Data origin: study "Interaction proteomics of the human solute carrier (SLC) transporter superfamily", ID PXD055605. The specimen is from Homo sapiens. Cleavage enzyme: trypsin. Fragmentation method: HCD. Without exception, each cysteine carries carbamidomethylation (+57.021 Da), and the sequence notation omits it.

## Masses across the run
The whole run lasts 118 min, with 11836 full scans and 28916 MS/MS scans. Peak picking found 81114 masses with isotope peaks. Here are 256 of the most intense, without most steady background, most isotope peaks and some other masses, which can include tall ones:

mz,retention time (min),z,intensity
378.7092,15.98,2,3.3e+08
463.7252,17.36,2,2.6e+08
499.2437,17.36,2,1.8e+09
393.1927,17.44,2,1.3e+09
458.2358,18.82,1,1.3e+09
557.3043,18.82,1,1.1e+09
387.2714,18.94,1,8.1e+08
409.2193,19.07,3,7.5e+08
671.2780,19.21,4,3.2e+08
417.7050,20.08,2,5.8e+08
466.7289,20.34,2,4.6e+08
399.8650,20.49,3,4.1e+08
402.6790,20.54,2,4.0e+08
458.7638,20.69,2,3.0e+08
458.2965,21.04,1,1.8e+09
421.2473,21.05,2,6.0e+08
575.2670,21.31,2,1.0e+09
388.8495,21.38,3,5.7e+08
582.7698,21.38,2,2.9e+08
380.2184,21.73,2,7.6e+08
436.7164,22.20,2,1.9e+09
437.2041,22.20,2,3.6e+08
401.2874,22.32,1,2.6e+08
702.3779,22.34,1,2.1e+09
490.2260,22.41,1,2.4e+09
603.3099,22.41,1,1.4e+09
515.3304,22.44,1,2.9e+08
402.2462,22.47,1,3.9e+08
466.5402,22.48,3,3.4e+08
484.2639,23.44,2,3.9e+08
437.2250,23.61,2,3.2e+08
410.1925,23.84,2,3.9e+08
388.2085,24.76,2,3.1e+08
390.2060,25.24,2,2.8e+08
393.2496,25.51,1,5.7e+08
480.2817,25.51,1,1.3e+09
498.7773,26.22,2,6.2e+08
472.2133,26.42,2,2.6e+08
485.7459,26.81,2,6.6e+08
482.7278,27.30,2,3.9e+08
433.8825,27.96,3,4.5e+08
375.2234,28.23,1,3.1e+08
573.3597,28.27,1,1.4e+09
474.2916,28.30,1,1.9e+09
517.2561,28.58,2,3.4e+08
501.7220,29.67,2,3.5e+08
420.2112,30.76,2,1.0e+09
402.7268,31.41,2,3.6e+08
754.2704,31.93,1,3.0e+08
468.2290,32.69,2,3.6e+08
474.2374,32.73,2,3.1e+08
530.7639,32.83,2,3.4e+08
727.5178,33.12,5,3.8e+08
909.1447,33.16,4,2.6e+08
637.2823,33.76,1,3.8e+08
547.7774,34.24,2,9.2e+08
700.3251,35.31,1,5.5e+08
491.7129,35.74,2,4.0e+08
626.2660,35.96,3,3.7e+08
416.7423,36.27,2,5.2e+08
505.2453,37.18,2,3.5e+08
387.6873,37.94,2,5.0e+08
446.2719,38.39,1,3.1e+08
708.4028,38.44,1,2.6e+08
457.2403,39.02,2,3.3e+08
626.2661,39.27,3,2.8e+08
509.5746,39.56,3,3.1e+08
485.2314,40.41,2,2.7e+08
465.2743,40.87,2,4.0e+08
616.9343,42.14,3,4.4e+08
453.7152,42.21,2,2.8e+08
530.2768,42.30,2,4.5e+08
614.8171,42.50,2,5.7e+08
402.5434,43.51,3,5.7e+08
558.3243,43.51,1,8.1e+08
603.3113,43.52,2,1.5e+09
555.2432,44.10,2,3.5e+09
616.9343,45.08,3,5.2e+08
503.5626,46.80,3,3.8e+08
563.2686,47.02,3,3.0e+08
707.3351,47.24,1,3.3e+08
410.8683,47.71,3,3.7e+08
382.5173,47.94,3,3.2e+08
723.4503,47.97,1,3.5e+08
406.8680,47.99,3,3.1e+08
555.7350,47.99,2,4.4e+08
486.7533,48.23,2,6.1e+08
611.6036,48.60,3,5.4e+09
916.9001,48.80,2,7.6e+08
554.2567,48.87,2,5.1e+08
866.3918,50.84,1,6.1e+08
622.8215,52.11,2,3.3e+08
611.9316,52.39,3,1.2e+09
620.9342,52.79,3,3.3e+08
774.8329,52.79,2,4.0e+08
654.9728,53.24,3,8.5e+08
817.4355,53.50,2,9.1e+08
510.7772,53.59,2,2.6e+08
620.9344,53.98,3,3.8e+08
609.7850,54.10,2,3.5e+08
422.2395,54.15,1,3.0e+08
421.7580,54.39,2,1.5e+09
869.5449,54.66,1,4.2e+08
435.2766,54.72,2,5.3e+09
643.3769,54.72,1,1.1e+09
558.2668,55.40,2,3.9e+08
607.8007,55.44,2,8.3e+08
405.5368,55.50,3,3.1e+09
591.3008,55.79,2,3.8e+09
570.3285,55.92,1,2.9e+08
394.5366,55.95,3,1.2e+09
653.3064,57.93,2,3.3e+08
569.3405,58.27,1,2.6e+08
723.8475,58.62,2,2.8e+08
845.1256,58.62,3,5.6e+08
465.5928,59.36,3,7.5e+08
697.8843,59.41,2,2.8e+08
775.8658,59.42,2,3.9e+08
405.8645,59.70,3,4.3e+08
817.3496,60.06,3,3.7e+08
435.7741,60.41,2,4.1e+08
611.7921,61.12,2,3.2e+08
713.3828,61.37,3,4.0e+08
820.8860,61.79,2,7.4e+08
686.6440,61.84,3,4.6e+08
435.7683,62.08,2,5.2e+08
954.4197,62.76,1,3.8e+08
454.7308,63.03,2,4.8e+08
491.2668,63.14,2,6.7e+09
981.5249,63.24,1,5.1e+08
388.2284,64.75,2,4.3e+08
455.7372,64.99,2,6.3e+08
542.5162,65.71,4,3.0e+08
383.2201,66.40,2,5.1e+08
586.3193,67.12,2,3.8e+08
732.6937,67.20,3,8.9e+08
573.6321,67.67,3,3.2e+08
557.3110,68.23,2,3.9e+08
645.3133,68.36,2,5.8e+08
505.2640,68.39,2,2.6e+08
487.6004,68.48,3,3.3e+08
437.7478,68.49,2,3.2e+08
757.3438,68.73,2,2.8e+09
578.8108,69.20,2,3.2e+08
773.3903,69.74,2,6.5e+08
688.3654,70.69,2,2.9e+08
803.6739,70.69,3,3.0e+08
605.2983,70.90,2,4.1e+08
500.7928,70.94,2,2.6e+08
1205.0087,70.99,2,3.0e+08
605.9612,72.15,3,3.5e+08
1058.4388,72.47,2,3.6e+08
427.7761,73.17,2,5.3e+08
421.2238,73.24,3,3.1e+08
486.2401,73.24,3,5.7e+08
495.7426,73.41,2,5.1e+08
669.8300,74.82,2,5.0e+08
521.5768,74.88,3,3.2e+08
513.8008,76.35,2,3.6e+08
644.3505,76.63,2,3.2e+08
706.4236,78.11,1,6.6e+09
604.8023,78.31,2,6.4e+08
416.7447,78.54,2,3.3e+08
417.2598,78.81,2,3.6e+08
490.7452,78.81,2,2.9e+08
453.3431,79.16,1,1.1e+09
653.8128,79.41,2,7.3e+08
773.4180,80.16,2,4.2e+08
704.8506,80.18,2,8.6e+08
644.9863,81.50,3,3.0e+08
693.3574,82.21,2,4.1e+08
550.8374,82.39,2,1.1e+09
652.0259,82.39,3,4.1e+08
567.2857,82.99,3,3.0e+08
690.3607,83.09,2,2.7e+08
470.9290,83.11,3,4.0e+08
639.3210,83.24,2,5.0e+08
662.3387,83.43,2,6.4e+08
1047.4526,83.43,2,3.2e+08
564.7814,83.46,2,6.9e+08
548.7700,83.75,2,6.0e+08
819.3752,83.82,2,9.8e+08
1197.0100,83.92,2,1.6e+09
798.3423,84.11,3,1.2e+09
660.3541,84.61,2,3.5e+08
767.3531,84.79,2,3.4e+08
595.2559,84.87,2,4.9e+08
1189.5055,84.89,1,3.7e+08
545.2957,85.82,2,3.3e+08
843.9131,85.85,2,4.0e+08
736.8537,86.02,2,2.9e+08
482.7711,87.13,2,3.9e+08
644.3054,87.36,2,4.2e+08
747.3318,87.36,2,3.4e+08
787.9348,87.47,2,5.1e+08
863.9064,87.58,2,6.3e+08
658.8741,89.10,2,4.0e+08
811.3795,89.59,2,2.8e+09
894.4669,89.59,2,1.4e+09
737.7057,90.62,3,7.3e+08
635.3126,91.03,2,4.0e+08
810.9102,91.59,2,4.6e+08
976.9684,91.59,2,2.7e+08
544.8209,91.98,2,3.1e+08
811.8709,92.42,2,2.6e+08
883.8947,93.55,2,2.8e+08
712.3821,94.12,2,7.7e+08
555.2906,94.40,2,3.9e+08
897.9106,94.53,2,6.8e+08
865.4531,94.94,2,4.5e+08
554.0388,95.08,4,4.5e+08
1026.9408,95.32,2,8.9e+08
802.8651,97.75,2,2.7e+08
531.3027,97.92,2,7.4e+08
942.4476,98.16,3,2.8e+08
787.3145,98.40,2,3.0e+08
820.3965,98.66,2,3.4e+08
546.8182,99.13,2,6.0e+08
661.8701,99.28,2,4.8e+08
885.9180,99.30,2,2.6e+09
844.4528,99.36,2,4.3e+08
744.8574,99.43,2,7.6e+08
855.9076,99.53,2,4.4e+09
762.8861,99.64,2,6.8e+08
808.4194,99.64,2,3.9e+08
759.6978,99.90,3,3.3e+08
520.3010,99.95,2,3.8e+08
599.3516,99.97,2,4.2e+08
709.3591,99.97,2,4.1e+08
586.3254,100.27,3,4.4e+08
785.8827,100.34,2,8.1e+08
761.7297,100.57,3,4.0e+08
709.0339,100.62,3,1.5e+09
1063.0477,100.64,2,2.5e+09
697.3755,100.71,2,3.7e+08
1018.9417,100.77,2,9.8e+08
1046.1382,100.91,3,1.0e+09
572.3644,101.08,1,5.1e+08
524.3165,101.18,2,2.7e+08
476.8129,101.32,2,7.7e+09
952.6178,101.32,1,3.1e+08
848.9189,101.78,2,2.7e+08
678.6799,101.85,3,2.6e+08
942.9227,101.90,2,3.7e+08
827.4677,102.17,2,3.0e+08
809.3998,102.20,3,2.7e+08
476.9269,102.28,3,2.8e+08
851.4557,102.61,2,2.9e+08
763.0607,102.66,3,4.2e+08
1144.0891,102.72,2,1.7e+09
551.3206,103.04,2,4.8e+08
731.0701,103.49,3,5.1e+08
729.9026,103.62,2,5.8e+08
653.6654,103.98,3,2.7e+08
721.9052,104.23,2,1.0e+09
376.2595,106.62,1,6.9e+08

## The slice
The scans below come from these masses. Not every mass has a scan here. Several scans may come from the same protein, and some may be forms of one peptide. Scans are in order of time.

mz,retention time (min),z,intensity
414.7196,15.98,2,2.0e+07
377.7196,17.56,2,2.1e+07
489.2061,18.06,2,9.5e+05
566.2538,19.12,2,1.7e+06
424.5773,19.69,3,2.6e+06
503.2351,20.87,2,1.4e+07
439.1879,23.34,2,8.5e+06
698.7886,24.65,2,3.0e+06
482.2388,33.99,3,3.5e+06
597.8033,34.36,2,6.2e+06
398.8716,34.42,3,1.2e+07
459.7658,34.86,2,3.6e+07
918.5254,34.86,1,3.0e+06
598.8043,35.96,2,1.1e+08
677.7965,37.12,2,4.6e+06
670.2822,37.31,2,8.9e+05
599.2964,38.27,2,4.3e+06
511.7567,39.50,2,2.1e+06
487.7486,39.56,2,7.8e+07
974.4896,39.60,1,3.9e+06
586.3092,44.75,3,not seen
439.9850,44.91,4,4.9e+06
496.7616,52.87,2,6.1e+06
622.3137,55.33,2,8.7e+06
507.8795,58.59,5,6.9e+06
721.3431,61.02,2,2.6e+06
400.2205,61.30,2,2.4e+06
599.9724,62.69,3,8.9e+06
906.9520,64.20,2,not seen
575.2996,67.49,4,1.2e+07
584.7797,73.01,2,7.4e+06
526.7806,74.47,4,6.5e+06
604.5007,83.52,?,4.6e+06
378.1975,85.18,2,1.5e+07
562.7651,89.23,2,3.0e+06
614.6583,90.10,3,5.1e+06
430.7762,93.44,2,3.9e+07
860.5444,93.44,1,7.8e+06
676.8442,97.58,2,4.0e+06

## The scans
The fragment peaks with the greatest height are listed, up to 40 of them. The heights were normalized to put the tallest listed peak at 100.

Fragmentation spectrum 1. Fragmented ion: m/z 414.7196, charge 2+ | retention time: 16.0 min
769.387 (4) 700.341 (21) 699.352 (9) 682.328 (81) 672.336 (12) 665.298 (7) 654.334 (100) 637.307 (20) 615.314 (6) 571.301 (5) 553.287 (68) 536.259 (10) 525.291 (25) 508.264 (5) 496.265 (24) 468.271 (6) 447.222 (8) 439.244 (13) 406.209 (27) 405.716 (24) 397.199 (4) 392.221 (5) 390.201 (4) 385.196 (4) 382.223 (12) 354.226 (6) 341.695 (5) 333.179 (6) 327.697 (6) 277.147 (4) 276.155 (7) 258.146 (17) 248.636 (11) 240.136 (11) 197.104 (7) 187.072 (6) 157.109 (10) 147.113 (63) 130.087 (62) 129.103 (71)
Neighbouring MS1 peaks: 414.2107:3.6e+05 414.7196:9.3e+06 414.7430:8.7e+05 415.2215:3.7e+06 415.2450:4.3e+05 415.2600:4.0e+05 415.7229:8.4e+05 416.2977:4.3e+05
Proposed peptide: RGPAGGGEK, probability 99%
Assigned peaks: 147.11 y1, 276.16 y2, 333.18 y3, 390.20 y4, 447.22 y5, 615.31 y7, 672.34 y8, 382.22 b4, 439.24 b5, 496.27 b6, 248.64 b6++, 553.29 b7, 277.15 b7++, 682.33 b8, 129.10 y1-H2O, 130.09 y1-NH3, 258.15 y2-H2O, 197.10 b2-NH3, 536.26 b7-NH3, 665.30 b8-NH3, 354.23 a4, 468.27 a6, 525.29 a7, 654.33 a8, 405.72 p-H2O++, 406.21 p-NH3++, 187.07 int GE

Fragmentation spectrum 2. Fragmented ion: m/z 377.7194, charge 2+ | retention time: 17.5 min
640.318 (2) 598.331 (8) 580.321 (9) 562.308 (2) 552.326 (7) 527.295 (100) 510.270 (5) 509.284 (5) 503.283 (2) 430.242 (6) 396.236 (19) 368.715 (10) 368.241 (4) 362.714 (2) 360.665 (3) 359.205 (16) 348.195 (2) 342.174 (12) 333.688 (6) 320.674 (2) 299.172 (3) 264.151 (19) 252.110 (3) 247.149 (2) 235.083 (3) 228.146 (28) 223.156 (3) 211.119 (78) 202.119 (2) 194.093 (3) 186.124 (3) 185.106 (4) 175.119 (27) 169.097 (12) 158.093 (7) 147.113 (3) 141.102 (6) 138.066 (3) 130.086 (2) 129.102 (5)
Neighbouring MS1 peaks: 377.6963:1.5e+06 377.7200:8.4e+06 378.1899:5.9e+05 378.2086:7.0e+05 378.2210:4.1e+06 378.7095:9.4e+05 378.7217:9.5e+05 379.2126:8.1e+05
Proposed peptide: ARPAPSR, probability 99%
Assigned peaks: 175.12 y1, 359.21 y3, 430.24 y4, 527.30 y5, 264.15 y5++, 228.15 b2, 396.24 b4, 247.15 b5++, 580.32 b6, 158.09 y1-NH3, 342.17 y3-NH3, 509.28 y5-H2O, 510.27 y5-NH3, 333.69 y6-NH3++, 211.12 b2-NH3, 562.31 b6-H2O, 368.24 a4, 552.33 a6, 368.72 p-H2O++, 141.10 int PA-CO, 169.10 int PA

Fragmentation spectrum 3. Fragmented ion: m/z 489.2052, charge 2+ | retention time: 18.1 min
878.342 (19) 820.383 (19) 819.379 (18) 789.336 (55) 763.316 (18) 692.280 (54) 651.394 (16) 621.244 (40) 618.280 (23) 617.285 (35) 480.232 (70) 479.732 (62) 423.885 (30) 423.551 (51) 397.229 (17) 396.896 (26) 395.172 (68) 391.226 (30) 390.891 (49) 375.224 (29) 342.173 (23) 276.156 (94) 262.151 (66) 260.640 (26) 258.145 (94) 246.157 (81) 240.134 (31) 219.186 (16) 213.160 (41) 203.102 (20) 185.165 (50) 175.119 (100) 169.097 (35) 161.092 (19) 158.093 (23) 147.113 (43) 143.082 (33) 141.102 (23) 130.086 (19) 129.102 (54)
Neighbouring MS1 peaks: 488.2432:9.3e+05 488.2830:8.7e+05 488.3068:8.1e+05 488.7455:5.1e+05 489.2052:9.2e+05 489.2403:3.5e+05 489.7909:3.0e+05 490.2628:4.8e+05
Proposed peptide: VDGEDEEGK, probability 90%
Assigned peaks: 147.11 y1, 763.32 y7, 878.34 y8, 129.10 y1-H2O, 130.09 y1-NH3

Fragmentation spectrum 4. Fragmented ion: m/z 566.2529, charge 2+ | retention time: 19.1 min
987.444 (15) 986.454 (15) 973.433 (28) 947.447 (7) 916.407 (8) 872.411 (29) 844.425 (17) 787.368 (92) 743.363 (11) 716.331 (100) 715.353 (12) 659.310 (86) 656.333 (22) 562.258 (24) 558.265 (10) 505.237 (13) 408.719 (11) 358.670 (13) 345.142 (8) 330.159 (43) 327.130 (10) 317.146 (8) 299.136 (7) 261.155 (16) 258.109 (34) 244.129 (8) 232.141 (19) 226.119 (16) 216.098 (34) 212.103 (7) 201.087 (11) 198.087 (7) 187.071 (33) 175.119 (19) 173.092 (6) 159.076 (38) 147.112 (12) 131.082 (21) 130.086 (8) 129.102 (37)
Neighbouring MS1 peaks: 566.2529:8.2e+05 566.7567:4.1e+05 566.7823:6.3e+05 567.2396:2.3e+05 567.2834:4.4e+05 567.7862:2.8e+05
Proposed peptide: SAGEAGPGGSQ[+0.9840]GR, probability 95%
Assigned peaks: 175.12 y1, 232.14 y2, 505.24 y5, 562.26 y6, 659.31 y7, 330.16 y7++, 716.33 y8, 358.67 y8++, 787.37 y9, 916.41 y10, 973.43 y11, 159.08 b2, 216.10 b3, 345.14 b4, 198.09 b3-H2O, 327.13 b4-H2O, 131.08 a2, 317.15 a4, 173.09 int EA-CO, 187.07 int GE, 201.09 int EA, 212.10 int GPG, 226.12 int AGP, 258.11 int AGE, 299.14 int PGGS

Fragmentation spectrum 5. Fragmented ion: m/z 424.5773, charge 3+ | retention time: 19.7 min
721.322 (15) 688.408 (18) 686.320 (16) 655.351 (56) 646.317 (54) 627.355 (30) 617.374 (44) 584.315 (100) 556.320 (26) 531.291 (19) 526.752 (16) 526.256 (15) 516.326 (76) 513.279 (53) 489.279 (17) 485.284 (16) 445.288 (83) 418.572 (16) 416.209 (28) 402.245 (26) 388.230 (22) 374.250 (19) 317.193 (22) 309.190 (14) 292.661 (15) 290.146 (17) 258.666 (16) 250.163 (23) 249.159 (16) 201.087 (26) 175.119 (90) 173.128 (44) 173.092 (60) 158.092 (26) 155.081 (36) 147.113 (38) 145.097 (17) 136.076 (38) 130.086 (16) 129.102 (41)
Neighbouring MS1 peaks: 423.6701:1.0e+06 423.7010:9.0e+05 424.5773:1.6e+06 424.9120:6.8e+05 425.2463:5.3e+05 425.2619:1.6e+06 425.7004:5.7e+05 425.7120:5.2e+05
Proposed peptide: TRPSAAATAAARK, probability 99%
Assigned peaks: 147.11 y1, 374.25 y3, 445.29 y4, 516.33 y5, 258.67 y5++, 617.37 y6, 309.19 y6++, 688.41 y7, 513.28 b5, 584.32 b6, 292.66 b6++, 655.35 b7, 129.10 y1-H2O, 130.09 y1-NH3, 485.28 a5, 556.32 a6, 627.36 a7, 418.57 p-H2O+++, 145.10 int AT-CO, 155.08 int AT-H2O, 173.09 int AT

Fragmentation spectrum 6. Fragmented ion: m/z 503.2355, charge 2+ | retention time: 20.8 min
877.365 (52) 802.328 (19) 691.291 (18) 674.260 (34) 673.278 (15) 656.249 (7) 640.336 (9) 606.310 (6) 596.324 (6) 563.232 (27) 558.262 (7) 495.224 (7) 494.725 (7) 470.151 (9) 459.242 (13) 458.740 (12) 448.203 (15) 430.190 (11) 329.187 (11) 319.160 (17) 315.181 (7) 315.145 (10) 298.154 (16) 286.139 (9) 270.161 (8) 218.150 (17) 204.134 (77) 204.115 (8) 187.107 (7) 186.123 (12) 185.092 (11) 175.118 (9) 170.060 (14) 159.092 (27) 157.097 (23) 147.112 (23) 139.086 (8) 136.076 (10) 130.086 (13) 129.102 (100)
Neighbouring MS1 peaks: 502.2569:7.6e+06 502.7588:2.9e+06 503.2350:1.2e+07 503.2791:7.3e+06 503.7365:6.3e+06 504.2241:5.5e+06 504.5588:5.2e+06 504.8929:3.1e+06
Proposed peptide: KWQDEDGK, probability 99%
Assigned peaks: 147.11 y1, 204.13 y2, 319.16 y3, 448.20 y4, 563.23 y5, 691.29 y6, 877.37 y7, 315.18 b2, 558.26 b4, 802.33 b6, 129.10 y1-H2O, 130.09 y1-NH3, 186.12 y2-H2O, 187.11 y2-NH3, 430.19 y4-H2O, 673.28 y6-H2O, 674.26 y6-NH3, 298.15 b2-NH3, 494.73 p-NH3++, 315.15 int WQ, 159.09 immonium W, 495.22 p-NH3++ iso1

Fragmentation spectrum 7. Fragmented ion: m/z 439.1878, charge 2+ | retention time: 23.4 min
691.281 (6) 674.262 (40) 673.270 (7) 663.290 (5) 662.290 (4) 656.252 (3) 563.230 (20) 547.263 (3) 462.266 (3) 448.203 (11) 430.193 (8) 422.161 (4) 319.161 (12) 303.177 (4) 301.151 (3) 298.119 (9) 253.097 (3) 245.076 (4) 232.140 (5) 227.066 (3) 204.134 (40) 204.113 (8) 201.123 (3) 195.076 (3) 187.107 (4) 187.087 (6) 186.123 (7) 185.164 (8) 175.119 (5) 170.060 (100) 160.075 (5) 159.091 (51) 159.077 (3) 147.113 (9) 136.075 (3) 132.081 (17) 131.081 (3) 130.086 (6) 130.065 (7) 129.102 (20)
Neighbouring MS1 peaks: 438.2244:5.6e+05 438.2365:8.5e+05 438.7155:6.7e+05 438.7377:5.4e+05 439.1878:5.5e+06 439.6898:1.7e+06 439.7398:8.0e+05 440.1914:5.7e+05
Compared with scan 6, this peptide measures about 128.10 Da lighter. The peaks in common include that scan's y1, y2, y3, y4 and y5.
Proposed peptide: WQDEDGK, probability 99%
Assigned peaks: 147.11 y1, 204.13 y2, 319.16 y3, 448.20 y4, 563.23 y5, 129.10 y1-H2O, 130.09 y1-NH3, 186.12 y2-H2O, 187.11 y2-NH3, 301.15 y3-H2O, 430.19 y4-H2O, 674.26 y6-NH3, 298.12 b2-NH3, 227.07 int DE-H2O, 245.08 int DE, 159.09 immonium W

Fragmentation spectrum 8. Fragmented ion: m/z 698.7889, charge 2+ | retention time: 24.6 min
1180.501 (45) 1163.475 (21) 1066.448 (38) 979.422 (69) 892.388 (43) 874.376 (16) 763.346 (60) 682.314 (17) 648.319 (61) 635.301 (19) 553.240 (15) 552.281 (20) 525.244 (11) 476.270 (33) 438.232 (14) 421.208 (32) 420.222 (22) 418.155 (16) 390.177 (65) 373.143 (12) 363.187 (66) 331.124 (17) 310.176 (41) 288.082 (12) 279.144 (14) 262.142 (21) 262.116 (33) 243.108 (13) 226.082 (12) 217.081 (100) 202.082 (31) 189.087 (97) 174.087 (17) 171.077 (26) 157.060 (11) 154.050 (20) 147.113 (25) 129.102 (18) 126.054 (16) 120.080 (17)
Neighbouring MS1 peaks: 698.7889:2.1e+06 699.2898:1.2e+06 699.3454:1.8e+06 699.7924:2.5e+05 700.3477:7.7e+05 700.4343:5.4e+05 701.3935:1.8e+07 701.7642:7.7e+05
Proposed peptide: SENSSEDGDITDK, probability 99%
Assigned peaks: 147.11 y1, 262.14 y2, 363.19 y3, 476.27 y4, 648.32 y6, 763.35 y7, 892.39 y8, 979.42 y9, 1066.45 y10, 1180.50 y11, 217.08 b2, 331.12 b3, 418.16 b4, 129.10 y1-H2O, 874.38 y8-H2O, 1163.48 y11-NH3, 189.09 a2, 174.09 int NS-CO, 202.08 int NS, 288.08 int DGD

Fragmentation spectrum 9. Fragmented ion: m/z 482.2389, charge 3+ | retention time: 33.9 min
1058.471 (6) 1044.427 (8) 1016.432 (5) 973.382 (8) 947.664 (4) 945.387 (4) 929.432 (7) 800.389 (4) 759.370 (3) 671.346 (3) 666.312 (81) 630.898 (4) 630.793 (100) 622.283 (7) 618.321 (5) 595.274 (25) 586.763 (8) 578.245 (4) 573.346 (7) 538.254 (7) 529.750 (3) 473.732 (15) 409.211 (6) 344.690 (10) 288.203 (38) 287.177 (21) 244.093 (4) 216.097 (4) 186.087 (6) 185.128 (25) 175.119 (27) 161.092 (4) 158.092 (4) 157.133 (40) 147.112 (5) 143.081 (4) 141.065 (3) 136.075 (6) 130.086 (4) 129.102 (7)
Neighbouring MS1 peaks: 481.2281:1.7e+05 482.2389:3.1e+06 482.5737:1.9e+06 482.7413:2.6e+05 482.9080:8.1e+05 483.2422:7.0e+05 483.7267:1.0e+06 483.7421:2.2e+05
Proposed peptide: LAANEEEDREIR, probability 99%
Assigned peaks: 175.12 y1, 288.20 y2, 573.35 y4, 287.18 y4++, 344.69 y5++, 409.21 y6++, 473.73 y7++, 538.25 y8++, 595.27 y9++, 630.79 y10++, 666.31 y11++, 185.13 b2, 158.09 y1-NH3, 671.35 y5-NH3, 800.39 y6-NH3, 929.43 y7-NH3, 1058.47 y8-NH3, 586.76 y9-NH3++, 622.28 y10-NH3++, 157.13 a2, 143.08 int AA, 186.09 int AN, 216.10 int NE-CO, 244.09 int NE

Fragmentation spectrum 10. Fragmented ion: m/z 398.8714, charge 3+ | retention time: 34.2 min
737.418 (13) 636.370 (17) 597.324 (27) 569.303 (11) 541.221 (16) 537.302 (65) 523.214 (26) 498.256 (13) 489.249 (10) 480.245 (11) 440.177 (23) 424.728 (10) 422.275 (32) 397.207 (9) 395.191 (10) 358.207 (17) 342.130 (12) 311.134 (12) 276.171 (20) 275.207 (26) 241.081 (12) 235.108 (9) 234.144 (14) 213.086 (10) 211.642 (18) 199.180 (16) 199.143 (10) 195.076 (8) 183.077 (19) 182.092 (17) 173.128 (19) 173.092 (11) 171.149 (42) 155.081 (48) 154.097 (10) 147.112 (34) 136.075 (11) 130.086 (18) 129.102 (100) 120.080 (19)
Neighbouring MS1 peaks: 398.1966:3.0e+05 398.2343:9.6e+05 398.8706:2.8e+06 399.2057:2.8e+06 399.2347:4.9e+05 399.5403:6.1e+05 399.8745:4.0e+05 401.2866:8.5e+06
Proposed peptide: QAEETVDFKK, probability 99%
Assigned peaks: 147.11 y1, 275.21 y2, 422.28 y3, 211.64 y3++, 537.30 y4, 636.37 y5, 737.42 y6, 498.26 y8++, 129.10 y1-H2O, 130.09 y1-NH3, 424.73 y7-H2O++, 489.25 y8-H2O++, 182.09 b2-H2O, 183.08 b2-NH3, 311.13 b3-H2O, 440.18 b4-H2O, 541.22 b5-H2O, 276.17 int FK, 120.08 immonium F

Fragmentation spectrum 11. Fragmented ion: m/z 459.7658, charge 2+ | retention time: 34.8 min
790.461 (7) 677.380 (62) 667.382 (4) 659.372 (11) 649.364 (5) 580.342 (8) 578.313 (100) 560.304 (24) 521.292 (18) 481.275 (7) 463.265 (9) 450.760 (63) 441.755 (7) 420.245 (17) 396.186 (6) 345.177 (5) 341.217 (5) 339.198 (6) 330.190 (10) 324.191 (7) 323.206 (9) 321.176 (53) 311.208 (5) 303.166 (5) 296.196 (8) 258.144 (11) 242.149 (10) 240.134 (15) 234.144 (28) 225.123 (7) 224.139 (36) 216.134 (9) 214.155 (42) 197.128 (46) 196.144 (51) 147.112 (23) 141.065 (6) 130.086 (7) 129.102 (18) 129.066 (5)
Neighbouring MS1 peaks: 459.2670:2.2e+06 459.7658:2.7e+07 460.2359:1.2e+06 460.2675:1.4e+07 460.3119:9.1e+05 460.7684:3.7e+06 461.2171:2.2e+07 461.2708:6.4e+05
Proposed peptide: QLVGTVSSK, probability 99%
Assigned peaks: 147.11 y1, 234.14 y2, 321.18 y3, 420.25 y4, 521.29 y5, 578.31 y6, 677.38 y7, 339.20 y7++, 790.46 y8, 242.15 b2, 341.22 b3, 129.10 y1-H2O, 130.09 y1-NH3, 216.13 y2-H2O, 303.17 y3-H2O, 560.30 y6-H2O, 659.37 y7-H2O, 330.19 y7-H2O++, 224.14 b2-H2O, 225.12 b2-NH3, 323.21 b3-H2O, 324.19 b3-NH3, 481.28 b5-H2O, 580.34 b6-H2O, 667.38 b7-H2O, 214.16 a2, 450.76 p-H2O++, 240.13 int VGT-H2O, 258.14 int VGT, 345.18 int GTVS

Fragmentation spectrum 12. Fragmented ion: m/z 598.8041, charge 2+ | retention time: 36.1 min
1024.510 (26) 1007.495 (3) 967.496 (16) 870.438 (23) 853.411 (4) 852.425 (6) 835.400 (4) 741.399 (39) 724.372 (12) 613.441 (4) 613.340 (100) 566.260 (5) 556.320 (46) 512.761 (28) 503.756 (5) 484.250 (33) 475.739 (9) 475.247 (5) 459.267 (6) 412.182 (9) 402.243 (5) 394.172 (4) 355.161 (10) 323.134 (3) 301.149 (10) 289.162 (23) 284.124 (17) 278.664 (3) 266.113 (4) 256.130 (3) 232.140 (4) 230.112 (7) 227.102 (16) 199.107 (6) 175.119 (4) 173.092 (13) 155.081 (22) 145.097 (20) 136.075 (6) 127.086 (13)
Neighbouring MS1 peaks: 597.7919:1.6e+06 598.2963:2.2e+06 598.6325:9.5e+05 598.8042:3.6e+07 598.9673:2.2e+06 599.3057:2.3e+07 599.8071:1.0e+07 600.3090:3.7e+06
Proposed peptide: TAGPEQGPGLGGR, probability 99%
Assigned peaks: 175.12 y1, 232.14 y2, 289.16 y3, 402.24 y4, 459.27 y5, 556.32 y6, 278.66 y6++, 613.34 y7, 741.40 y8, 870.44 y9, 967.50 y10, 484.25 y10++, 1024.51 y11, 512.76 y11++, 173.09 b2, 230.11 b3, 724.37 y8-NH3, 852.43 y9-H2O, 853.41 y9-NH3, 475.25 y10-H2O++, 475.74 y10-NH3++, 1007.50 y11-NH3, 503.76 y11-H2O++, 155.08 b2-H2O, 566.26 b6-H2O, 145.10 a2, 199.11 int PE-CO, 227.10 int PE, 266.11 int GPE-H2O, 284.12 int GPE, 355.16 int PEQ, 412.18 int GPEQ

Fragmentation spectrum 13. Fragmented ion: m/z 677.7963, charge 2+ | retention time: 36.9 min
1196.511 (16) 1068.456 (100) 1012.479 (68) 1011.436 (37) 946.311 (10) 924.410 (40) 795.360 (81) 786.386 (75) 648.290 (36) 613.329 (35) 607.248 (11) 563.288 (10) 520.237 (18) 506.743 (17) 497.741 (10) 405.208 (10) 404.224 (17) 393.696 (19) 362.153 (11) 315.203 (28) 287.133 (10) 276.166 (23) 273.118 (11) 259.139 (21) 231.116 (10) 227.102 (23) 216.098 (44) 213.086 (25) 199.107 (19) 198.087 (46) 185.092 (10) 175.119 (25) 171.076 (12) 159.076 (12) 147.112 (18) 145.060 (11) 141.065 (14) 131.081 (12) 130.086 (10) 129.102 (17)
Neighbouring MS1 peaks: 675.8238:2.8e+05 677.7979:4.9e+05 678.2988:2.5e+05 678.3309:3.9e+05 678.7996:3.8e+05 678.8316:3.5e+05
Proposed peptide: ASGAGSEFQDQ[+0.9840]TR, probability 95%
Assigned peaks: 175.12 y1, 276.17 y2, 405.21 y3, 520.24 y4, 648.29 y5, 795.36 y6, 924.41 y7, 1011.44 y8, 1068.46 y9, 1196.51 y11, 159.08 b2, 216.10 b3, 287.13 b4, 259.14 y2-NH3, 141.07 b2-H2O, 198.09 b3-H2O, 131.08 a2, 145.06 int SG, 273.12 int SGAG

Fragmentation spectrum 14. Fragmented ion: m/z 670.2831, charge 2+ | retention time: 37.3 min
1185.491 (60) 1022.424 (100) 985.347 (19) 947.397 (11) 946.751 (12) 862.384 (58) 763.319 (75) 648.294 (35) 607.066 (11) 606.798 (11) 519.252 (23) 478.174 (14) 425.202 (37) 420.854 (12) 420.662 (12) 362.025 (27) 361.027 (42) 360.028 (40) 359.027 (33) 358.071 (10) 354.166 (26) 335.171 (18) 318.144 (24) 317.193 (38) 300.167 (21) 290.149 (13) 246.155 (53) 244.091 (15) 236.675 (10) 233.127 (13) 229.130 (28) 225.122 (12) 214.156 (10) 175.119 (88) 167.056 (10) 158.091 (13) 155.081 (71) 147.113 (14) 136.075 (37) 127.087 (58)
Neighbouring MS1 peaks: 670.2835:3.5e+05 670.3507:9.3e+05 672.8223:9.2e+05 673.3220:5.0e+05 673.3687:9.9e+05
Proposed peptide: GPYCVDENTER, probability 99%
Assigned peaks: 175.12 y1, 519.25 y4, 648.29 y5, 763.32 y6, 862.38 y7, 1022.42 y8, 1185.49 y9, 155.08 b2, 318.14 b3, 478.17 b4, 158.09 y1-NH3, 127.09 a2, 290.15 a3, 244.09 int EN, 136.08 immonium Y

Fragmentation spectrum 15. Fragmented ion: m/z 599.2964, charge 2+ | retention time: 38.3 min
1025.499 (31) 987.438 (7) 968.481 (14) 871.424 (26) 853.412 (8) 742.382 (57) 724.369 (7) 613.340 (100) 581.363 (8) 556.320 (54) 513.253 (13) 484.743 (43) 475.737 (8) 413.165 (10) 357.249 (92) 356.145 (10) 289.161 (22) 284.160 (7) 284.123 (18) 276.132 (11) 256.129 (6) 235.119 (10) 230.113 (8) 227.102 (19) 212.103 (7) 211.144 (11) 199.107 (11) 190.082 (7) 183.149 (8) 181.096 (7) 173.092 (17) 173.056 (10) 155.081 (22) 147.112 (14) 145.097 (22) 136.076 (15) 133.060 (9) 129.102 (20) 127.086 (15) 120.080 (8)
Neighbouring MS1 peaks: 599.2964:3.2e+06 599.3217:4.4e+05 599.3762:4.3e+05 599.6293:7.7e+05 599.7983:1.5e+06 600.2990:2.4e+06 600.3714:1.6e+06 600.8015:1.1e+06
Relative to scan 12, the neutral mass is about 0.98 Da heavier. Shared peaks include that scan's b2, b3, y3, y6 and y7. Moved by the same mass, divided by the ion's charge: that scan's y8 to 742.38, y9 to 871.42, y10 to 968.48, y10++ to 484.74, y11 to 1025.50.
Proposed peptide: TAGPEQ[+0.9840]GPGLGGR, probability 99%
Assigned peaks: 289.16 y3, 556.32 y6, 613.34 y7, 742.38 y8, 871.42 y9, 968.48 y10, 484.74 y10++, 1025.50 y11, 513.25 y11++, 173.09 b2, 230.11 b3, 853.41 y9-H2O, 475.74 y10-H2O++, 155.08 b2-H2O, 212.10 b3-H2O, 145.10 a2, 199.11 int PE-CO, 227.10 int PE, 284.12 int GPE, 356.15 int PEQ[+0.9840], 413.17 int GPEQ[+0.9840]

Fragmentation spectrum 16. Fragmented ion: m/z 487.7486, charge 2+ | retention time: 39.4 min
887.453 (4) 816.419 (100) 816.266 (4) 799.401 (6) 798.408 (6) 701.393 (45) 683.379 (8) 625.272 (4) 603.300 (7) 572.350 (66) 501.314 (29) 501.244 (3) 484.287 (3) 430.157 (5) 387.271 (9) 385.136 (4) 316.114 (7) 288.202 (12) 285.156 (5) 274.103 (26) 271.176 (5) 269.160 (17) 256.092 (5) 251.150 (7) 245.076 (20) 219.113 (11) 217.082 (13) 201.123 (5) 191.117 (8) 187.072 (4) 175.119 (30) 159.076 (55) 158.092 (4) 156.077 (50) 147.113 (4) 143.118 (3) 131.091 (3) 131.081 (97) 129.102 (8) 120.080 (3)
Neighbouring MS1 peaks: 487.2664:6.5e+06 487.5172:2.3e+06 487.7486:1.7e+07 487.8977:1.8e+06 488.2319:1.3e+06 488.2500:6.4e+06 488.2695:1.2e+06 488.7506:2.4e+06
Proposed peptide: SADEANVLR, probability 99%
Assigned peaks: 175.12 y1, 288.20 y2, 387.27 y3, 501.31 y4, 572.35 y5, 701.39 y6, 816.42 y7, 887.45 y8, 159.08 b2, 274.10 b3, 158.09 y1-NH3, 271.18 y2-NH3, 484.29 y4-NH3, 683.38 y6-H2O, 798.41 y7-H2O, 799.40 y7-NH3, 256.09 b3-H2O, 385.14 b4-H2O, 131.08 a2, 187.07 int AD, 217.08 int DE-CO, 245.08 int DE, 285.16 int ANV, 316.11 int ADE, 430.16 int DEAN

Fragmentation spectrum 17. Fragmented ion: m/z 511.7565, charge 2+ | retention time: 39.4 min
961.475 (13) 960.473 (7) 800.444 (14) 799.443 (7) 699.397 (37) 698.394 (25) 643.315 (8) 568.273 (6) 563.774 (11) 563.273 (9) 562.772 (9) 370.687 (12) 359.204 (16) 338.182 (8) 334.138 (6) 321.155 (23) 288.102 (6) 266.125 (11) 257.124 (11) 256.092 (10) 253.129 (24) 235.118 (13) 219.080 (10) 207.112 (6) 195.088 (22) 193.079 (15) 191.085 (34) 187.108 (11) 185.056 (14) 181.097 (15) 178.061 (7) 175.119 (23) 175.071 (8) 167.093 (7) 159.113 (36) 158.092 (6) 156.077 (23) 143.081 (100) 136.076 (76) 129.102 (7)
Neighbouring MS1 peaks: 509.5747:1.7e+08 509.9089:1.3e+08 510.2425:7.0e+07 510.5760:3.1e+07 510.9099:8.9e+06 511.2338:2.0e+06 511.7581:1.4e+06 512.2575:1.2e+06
Proposed peptide: GHALYVEPH, probability 50%
Assigned peaks: 156.08 y1, 253.13 y2, 195.09 b2, 266.13 b3, 235.12 y2-H2O, 167.09 a2, 136.08 immonium Y

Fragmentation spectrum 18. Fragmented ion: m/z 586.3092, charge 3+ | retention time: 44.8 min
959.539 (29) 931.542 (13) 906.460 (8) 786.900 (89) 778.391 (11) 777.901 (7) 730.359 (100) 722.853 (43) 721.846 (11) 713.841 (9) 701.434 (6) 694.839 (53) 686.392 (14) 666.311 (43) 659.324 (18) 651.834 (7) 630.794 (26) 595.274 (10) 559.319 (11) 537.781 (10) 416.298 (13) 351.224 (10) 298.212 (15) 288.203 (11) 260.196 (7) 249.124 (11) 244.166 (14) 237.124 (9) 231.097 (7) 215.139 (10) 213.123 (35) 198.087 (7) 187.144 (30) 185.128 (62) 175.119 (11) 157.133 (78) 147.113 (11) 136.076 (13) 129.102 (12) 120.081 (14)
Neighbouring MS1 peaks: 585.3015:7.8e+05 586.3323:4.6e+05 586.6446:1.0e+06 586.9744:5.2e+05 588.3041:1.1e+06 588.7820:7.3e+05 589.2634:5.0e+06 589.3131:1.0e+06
Proposed peptide: ALLAANEEEDREIRK, probability 99%
Assigned peaks: 147.11 y1, 416.30 y3, 701.43 y5, 351.22 y5++, 537.78 y8++, 659.32 y10++, 694.84 y11++, 730.36 y12++, 786.90 y13++, 185.13 b2, 298.21 b3, 129.10 y1-H2O, 721.85 y12-NH3++, 777.90 y13-H2O++, 778.39 y13-NH3++, 157.13 a2

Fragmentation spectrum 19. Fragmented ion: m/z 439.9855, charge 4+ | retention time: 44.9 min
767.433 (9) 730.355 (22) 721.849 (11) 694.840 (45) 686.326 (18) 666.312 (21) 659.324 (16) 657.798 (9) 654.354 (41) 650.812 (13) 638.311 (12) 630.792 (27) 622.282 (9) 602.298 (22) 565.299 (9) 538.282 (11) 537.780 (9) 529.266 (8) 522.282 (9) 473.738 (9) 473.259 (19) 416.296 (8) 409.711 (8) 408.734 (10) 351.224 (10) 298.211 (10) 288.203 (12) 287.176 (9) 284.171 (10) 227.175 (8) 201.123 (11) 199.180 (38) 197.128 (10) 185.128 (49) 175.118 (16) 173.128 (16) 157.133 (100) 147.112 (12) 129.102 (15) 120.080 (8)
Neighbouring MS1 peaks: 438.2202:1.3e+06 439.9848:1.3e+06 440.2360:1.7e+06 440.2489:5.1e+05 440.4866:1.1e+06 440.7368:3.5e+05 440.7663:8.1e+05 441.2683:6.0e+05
Same neutral mass as scan 18, in a different charge state and at about the same time. The peaks in common include that scan's b3, y1, y3, y5++, y8++, y10++, y11++ and y12++.
Proposed peptide: ALLAANEEEDREIRK, probability 99%
Assigned peaks: 147.11 y1, 416.30 y3, 351.22 y5++, 408.73 y6++, 473.26 y7++, 537.78 y8++, 602.30 y9++, 659.32 y10++, 694.84 y11++, 730.36 y12++, 185.13 b2, 298.21 b3, 129.10 y1-H2O, 529.27 y8-NH3++, 650.81 y10-NH3++, 686.33 y11-NH3++, 721.85 y12-NH3++, 157.13 a2, 199.18 int LL-CO, 227.18 int LL, 538.28 y8++ iso1

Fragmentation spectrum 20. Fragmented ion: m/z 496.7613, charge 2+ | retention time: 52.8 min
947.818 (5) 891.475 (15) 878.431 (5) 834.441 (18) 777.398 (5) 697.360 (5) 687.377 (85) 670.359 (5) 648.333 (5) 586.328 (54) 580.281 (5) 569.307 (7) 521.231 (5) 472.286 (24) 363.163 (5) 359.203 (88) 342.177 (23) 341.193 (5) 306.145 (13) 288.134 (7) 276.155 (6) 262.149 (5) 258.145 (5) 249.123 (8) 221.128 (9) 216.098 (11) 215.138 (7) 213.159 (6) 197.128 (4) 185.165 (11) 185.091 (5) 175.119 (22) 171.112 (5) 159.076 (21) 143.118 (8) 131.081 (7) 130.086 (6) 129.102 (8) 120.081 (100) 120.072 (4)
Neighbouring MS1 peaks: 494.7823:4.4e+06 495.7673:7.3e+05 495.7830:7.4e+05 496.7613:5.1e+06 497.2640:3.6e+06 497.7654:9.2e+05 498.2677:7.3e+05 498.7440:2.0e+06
Proposed peptide: TGFTNIPSR, probability 99%
Assigned peaks: 175.12 y1, 262.15 y2, 359.20 y3, 472.29 y4, 586.33 y5, 687.38 y6, 834.44 y7, 891.48 y8, 159.08 b2, 306.15 b3, 521.23 b5, 341.19 y3-H2O, 342.18 y3-NH3, 569.31 y5-NH3, 670.36 y6-NH3, 288.13 b3-H2O, 131.08 a2, 185.09 int PS, 216.10 int TN, 221.13 int FT-CO, 249.12 int FT, 363.16 int FTN, 120.08 immonium F

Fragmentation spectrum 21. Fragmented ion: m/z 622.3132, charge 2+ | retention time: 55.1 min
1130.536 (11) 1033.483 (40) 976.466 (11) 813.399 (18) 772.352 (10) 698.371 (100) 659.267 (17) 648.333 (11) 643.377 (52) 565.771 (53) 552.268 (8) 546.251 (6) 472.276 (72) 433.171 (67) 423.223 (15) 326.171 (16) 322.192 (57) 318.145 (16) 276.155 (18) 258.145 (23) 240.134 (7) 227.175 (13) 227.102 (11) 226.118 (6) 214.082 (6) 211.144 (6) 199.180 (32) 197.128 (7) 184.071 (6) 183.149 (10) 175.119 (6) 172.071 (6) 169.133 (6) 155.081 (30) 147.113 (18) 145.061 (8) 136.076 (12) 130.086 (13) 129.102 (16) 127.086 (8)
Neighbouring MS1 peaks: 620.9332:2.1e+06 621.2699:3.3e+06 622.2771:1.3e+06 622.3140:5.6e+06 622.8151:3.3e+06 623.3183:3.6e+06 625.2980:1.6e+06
Proposed peptide: IPGYDPEPVEK, probability 99%
Assigned peaks: 147.11 y1, 276.16 y2, 472.28 y4, 698.37 y6, 813.40 y7, 976.47 y8, 1033.48 y9, 1130.54 y10, 565.77 y10++, 211.14 b2, 546.25 b5, 772.35 b7, 129.10 y1-H2O, 130.09 y1-NH3, 258.15 y2-H2O, 183.15 a2, 127.09 int PG-CO, 155.08 int PG, 169.13 int PV-CO, 197.13 int PV, 227.10 int PE, 318.15 int PGY, 326.17 int EPV, 423.22 int PEPV, 433.17 int PGYD, 552.27 int PEPVE, 659.27 int PGYDPE, 136.08 immonium Y

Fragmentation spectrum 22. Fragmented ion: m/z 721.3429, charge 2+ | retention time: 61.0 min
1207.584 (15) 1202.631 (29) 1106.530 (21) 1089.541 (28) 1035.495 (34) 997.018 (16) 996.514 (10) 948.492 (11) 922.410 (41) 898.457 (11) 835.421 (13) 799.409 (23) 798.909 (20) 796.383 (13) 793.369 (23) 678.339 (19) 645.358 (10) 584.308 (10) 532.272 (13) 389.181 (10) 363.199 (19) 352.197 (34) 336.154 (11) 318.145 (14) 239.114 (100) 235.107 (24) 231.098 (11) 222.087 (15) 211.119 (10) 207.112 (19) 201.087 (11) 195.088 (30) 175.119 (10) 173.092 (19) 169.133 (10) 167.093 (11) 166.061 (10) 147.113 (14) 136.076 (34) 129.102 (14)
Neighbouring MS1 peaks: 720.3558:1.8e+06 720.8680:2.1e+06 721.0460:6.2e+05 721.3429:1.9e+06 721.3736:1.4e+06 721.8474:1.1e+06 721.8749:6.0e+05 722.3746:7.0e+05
Proposed peptide: YATALEDTVDTSR, probability 99%
Assigned peaks: 175.12 y1, 363.20 y3, 678.34 y6, 793.37 y7, 922.41 y8, 1035.50 y9, 1106.53 y10, 1207.58 y11, 235.11 b2, 336.15 b3, 318.15 b3-H2O, 389.18 b4-H2O, 207.11 a2, 136.08 immonium Y

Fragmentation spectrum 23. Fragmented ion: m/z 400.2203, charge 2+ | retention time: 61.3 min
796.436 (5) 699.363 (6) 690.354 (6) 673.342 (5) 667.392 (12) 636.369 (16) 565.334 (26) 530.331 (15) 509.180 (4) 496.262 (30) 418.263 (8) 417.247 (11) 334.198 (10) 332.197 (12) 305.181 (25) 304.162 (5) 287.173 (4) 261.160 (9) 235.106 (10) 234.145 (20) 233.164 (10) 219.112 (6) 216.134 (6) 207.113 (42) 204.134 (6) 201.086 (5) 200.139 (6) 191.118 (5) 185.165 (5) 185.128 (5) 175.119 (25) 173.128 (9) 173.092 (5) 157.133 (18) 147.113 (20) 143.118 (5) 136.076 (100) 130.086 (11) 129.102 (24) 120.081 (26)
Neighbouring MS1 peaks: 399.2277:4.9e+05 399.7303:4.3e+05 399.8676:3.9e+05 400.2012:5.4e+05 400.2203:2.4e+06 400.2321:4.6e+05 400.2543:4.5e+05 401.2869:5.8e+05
Proposed peptide: YAFLASK, probability 99%
Assigned peaks: 147.11 y1, 234.15 y2, 305.18 y3, 418.26 y4, 565.33 y5, 636.37 y6, 235.11 b2, 129.10 y1-H2O, 130.09 y1-NH3, 216.13 y2-H2O, 287.17 y3-H2O, 207.11 a2, 157.13 int LA-CO, 185.13 int LA, 191.12 int AF-CO, 219.11 int AF, 233.16 int FL-CO, 261.16 int FL, 332.20 int AFL, 120.08 immonium F, 136.08 immonium Y

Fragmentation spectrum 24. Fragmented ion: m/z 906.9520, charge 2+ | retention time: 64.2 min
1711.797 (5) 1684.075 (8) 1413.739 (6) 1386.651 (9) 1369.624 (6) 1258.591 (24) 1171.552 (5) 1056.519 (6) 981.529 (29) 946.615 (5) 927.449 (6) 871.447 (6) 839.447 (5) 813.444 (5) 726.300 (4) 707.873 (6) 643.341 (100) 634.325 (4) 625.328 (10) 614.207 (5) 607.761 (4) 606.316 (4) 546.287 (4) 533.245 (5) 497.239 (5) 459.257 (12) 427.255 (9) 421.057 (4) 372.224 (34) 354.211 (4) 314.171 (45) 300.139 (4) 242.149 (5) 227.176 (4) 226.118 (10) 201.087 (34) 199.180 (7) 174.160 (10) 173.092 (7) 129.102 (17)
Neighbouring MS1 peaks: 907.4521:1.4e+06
Proposed peptide: AELLQSDENGIPSSPQK, probability 99%
Assigned peaks: 372.22 y3, 459.26 y4, 546.29 y5, 643.34 y6, 813.44 y8, 1171.55 y11, 1258.59 y12, 1386.65 y13, 201.09 b2, 314.17 b3, 427.26 b4, 129.10 y1-H2O, 1369.62 y13-NH3, 173.09 a2, 199.18 int LL-CO, 226.12 int PQ, 227.18 int LL, 242.15 int LQ, 497.24 int PSSPQ

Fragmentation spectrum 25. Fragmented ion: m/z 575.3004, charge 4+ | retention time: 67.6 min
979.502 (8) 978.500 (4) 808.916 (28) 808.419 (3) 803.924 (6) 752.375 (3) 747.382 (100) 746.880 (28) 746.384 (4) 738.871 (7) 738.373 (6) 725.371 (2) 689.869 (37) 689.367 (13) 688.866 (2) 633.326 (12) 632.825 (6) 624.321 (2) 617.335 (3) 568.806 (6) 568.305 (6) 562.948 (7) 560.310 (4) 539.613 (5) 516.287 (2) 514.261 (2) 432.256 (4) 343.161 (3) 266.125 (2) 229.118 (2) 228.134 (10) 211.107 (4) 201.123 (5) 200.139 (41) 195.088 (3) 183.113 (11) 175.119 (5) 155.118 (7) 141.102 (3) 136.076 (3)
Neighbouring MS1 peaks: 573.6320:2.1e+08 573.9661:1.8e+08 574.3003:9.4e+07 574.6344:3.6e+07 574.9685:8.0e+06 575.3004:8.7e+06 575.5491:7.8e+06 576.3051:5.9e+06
Proposed peptide: GHALYVEPHGHGPSLSVQGLSR, probability 60%
Assigned peaks: 175.12 y1, 432.26 y4, 560.31 y5, 195.09 b2, 266.13 b3, 752.38 b7-H2O, 136.08 immonium Y

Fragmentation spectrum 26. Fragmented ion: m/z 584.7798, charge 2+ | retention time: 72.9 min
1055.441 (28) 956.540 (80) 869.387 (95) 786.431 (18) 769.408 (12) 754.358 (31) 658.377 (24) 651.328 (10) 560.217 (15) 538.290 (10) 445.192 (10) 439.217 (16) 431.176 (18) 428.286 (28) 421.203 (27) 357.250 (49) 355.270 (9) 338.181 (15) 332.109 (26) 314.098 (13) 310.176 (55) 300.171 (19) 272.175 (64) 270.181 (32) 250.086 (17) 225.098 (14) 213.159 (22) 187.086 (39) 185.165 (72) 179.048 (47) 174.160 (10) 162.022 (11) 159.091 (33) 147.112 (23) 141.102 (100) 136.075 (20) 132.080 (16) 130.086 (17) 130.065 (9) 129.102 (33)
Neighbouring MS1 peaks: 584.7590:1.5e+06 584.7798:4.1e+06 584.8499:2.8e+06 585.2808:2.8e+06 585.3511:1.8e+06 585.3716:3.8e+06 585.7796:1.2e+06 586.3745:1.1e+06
Proposed peptide: LWDTDVEYK, probability 99%
Assigned peaks: 147.11 y1, 310.18 y2, 439.22 y3, 538.29 y4, 754.36 y6, 869.39 y7, 300.17 b2, 129.10 y1-H2O, 130.09 y1-NH3, 421.20 y3-H2O, 272.18 a2, 314.10 int DTD-H2O, 332.11 int DTD, 431.18 int DTDV, 445.19 int TDVE, 136.08 immonium Y, 159.09 immonium W

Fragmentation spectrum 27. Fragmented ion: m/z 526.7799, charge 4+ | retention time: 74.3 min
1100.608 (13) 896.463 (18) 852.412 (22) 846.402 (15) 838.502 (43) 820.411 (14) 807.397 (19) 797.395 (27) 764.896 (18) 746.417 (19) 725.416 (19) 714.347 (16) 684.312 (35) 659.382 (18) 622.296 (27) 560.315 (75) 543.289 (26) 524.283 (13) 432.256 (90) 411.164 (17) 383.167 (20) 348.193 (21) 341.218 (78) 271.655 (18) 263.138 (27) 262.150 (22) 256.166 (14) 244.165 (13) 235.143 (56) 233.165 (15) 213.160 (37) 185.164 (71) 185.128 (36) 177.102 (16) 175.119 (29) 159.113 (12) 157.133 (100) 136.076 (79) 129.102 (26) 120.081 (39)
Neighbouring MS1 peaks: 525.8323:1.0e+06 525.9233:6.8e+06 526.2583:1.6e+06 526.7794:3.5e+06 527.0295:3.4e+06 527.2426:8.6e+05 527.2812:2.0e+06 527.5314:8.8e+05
Proposed peptide: ALYVEPHGHGPSLSVQGLSR, probability 99%
Assigned peaks: 175.12 y1, 262.15 y2, 432.26 y4, 560.32 y5, 659.38 y6, 746.42 y7, 1100.61 y11, 764.90 y15++, 185.13 b2, 348.19 b3, 543.29 y5-NH3, 271.66 y5-H2O++, 820.41 y16-H2O++, 157.13 a2, 235.14 int YV-CO, 263.14 int YV, 136.08 immonium Y

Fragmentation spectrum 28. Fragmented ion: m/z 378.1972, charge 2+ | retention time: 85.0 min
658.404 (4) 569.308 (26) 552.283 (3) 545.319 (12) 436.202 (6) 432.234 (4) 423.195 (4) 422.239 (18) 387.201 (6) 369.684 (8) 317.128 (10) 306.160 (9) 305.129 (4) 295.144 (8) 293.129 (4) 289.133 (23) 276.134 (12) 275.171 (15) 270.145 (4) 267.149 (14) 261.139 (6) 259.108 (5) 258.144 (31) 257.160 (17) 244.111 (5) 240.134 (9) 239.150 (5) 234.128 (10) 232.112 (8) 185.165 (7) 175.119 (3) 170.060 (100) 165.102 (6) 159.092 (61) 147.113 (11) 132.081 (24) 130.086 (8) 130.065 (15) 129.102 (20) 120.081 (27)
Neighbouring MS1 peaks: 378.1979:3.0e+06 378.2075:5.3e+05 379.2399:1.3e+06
Proposed peptide: no reliable match

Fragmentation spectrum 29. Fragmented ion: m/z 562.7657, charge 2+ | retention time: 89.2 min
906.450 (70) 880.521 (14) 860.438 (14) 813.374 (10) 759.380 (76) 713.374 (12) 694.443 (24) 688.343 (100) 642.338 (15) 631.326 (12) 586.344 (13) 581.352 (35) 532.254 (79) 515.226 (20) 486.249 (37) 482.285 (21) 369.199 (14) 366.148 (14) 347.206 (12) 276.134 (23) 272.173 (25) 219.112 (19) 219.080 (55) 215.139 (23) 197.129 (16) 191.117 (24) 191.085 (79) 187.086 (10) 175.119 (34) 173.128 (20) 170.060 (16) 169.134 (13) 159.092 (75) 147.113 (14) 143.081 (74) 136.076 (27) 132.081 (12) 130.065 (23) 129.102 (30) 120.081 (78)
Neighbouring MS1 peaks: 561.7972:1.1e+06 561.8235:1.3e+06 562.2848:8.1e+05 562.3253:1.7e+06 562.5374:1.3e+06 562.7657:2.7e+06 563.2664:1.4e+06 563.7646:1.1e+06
Proposed peptide: SMFAGVPT[+27.9949]MR, probability 85%
Assigned peaks: 175.12 y1, 532.25 y4, 631.33 y5, 688.34 y6, 759.38 y7, 906.45 y8, 219.08 b2, 366.15 b3, 515.23 y4-NH3, 191.09 a2, 169.13 int VP-CO, 191.12 int FA-CO, 197.13 int VP, 219.11 int FA, 276.13 int FAG, 120.08 immonium F

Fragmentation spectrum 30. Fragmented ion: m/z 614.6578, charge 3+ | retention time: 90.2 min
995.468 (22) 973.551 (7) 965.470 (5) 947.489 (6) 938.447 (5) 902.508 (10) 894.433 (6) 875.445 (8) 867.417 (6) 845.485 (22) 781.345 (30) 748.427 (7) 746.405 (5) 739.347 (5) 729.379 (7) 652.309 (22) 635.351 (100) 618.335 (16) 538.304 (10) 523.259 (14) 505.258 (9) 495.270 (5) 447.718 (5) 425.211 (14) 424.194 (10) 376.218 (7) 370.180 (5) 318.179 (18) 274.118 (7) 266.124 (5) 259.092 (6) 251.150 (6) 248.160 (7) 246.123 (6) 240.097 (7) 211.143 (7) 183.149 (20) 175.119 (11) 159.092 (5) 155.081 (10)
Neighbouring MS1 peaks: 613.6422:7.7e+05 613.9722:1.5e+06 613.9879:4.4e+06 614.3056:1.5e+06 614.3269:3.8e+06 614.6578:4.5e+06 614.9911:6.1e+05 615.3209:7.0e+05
Proposed peptide: not identified
Seems to contain ions of: HSQAVEELAEQLEQTK, 3+, precursor 613.97. Ions: 248.16 y2, 376.22 y3, 424.19 b4, 505.26 y4, 523.26 b5, 652.31 b6, 746.41 y6, 781.35 b7, 875.45 y7, 894.43 b8, 965.47 b9

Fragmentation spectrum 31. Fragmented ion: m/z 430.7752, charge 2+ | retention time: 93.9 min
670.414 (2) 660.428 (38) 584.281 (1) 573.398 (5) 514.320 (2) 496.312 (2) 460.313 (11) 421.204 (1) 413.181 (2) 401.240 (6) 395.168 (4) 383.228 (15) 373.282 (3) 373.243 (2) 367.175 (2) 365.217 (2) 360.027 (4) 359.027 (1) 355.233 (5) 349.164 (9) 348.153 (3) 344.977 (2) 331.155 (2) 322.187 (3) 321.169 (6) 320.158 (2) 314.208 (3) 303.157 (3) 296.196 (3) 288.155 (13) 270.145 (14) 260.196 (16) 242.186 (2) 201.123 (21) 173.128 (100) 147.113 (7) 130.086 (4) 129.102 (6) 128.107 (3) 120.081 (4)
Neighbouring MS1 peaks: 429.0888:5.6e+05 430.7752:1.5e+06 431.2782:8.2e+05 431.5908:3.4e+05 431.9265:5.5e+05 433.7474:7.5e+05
Proposed peptide: SLSLSILK, probability 99%
Assigned peaks: 147.11 y1, 260.20 y2, 373.28 y3, 460.31 y4, 573.40 y5, 660.43 y6, 201.12 b2, 288.16 b3, 401.24 b4, 129.10 y1-H2O, 130.09 y1-NH3, 242.19 y2-H2O, 270.15 b3-H2O, 383.23 b4-H2O, 173.13 a2, 373.24 a4, 296.20 int LSL-H2O, 314.21 int LSL

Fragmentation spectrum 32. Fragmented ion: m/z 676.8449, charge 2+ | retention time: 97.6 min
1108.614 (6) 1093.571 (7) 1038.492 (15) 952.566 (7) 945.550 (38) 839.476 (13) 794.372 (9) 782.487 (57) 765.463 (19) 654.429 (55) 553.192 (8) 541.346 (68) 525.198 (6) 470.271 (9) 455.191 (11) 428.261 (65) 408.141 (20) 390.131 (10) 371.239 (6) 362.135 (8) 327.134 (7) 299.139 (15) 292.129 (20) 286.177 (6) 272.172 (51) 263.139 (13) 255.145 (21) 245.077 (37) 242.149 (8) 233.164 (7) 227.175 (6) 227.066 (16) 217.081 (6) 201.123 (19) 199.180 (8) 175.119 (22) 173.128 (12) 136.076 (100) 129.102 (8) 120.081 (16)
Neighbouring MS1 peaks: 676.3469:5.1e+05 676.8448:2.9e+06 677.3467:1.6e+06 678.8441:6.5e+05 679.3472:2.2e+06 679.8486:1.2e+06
Proposed peptide: EDYYQILGVPR, probability 99%
Assigned peaks: 175.12 y1, 272.17 y2, 371.24 y3, 428.26 y4, 541.35 y5, 654.43 y6, 782.49 y7, 945.55 y8, 1108.61 y9, 245.08 b2, 408.14 b3, 255.15 y2-NH3, 765.46 y7-NH3, 227.07 b2-H2O, 390.13 b3-H2O, 553.19 b4-H2O, 217.08 a2, 199.18 int IL-CO, 227.18 int IL, 242.15 int QI, 292.13 int YQ, 299.14 int YY-CO, 327.13 int YY, 455.19 int YYQ, 136.08 immonium Y

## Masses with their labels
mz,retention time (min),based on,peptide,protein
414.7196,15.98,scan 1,RGPAGGGEK,NOM1
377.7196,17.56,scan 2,ARPAPSR,NOM1 (or a close relative)
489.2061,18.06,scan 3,VDGEDEEGK,AKAP8L
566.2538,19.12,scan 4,SAGEAGPGGSQ[+0.9840]GR,NOM1
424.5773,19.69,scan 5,TRPSAAATAAARK,NOM1
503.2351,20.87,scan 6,KWQDEDGK,RPL3
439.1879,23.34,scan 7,WQDEDGK,RPL3
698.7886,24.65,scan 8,SENSSEDGDITDK,NOM1
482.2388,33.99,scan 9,LAANEEEDREIR,NOM1
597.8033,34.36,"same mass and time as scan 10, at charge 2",QAEETVDFKK,NOM1
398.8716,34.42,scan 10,QAEETVDFKK,NOM1
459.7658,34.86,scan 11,QLVGTVSSK,NOM1
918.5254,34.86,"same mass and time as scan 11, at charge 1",QLVGTVSSK,NOM1
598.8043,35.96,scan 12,TAGPEQGPGLGGR,NOM1
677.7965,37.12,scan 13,ASGAGSEFQDQ[+0.9840]TR,NOM1
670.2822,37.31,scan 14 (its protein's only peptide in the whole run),GPYCVDENTER,NKD2 (rests on one peptide)
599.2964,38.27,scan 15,TAGPEQ[+0.9840]GPGLGGR,NOM1
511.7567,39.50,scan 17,GHALYVEPH (only a guess),"SLC39A3, if the peptide is right"
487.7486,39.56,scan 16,SADEANVLR,NOM1
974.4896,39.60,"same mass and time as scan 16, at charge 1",SADEANVLR,NOM1
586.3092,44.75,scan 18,ALLAANEEEDREIRK,NOM1
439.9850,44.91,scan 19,ALLAANEEEDREIRK,NOM1
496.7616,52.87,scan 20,TGFTNIPSR,SLC30A6
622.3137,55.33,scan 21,IPGYDPEPVEK,NOM1
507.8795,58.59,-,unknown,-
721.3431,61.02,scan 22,YATALEDTVDTSR,ABHD15
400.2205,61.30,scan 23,YAFLASK,NOM1
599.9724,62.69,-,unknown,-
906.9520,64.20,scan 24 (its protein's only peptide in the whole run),AELLQSDENGIPSSPQK,SLC29A2 (rests on one peptide)
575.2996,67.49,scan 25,GHALYVEPHGHGPSLSVQGLSR (uncertain),"SLC39A3, if the peptide is right"
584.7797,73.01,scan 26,LWDTDVEYK,TBL2
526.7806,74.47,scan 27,ALYVEPHGHGPSLSVQGLSR,SLC39A3
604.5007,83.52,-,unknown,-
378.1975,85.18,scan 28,unknown,-
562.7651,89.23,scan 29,SMFAGVPT[+27.9949]MR,SURF4
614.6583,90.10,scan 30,unknown,-
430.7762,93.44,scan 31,SLSLSILK,NOM1
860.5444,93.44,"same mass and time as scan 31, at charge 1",SLSLSILK,NOM1
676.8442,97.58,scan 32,EDYYQILGVPR,DNAJA3

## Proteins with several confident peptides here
- Scans 1, 2, 4, 5, 8, 9, 10, 11, 12, 13, 15, 16, 18, 19, 21, 23 and 31: 15 peptides of Nucleolar MIF4G domain-containing protein 1 (NOM1, Q5C9Z4). These scans cover residues 6-18, 32-40, 101-113, 130-136, 160-172, 174-188, 317-329, 345-354, 532-544, 563-573, 633-641, 707-713, 759-766 and 834-842 of its 860 residues. 1 of the peptides could also come from a close relative.
- Scans 6 and 7: 2 peptides of Large ribosomal subunit protein uL3 (RPL3, P39023). These scans cover residues 136-143 of its 403 residues.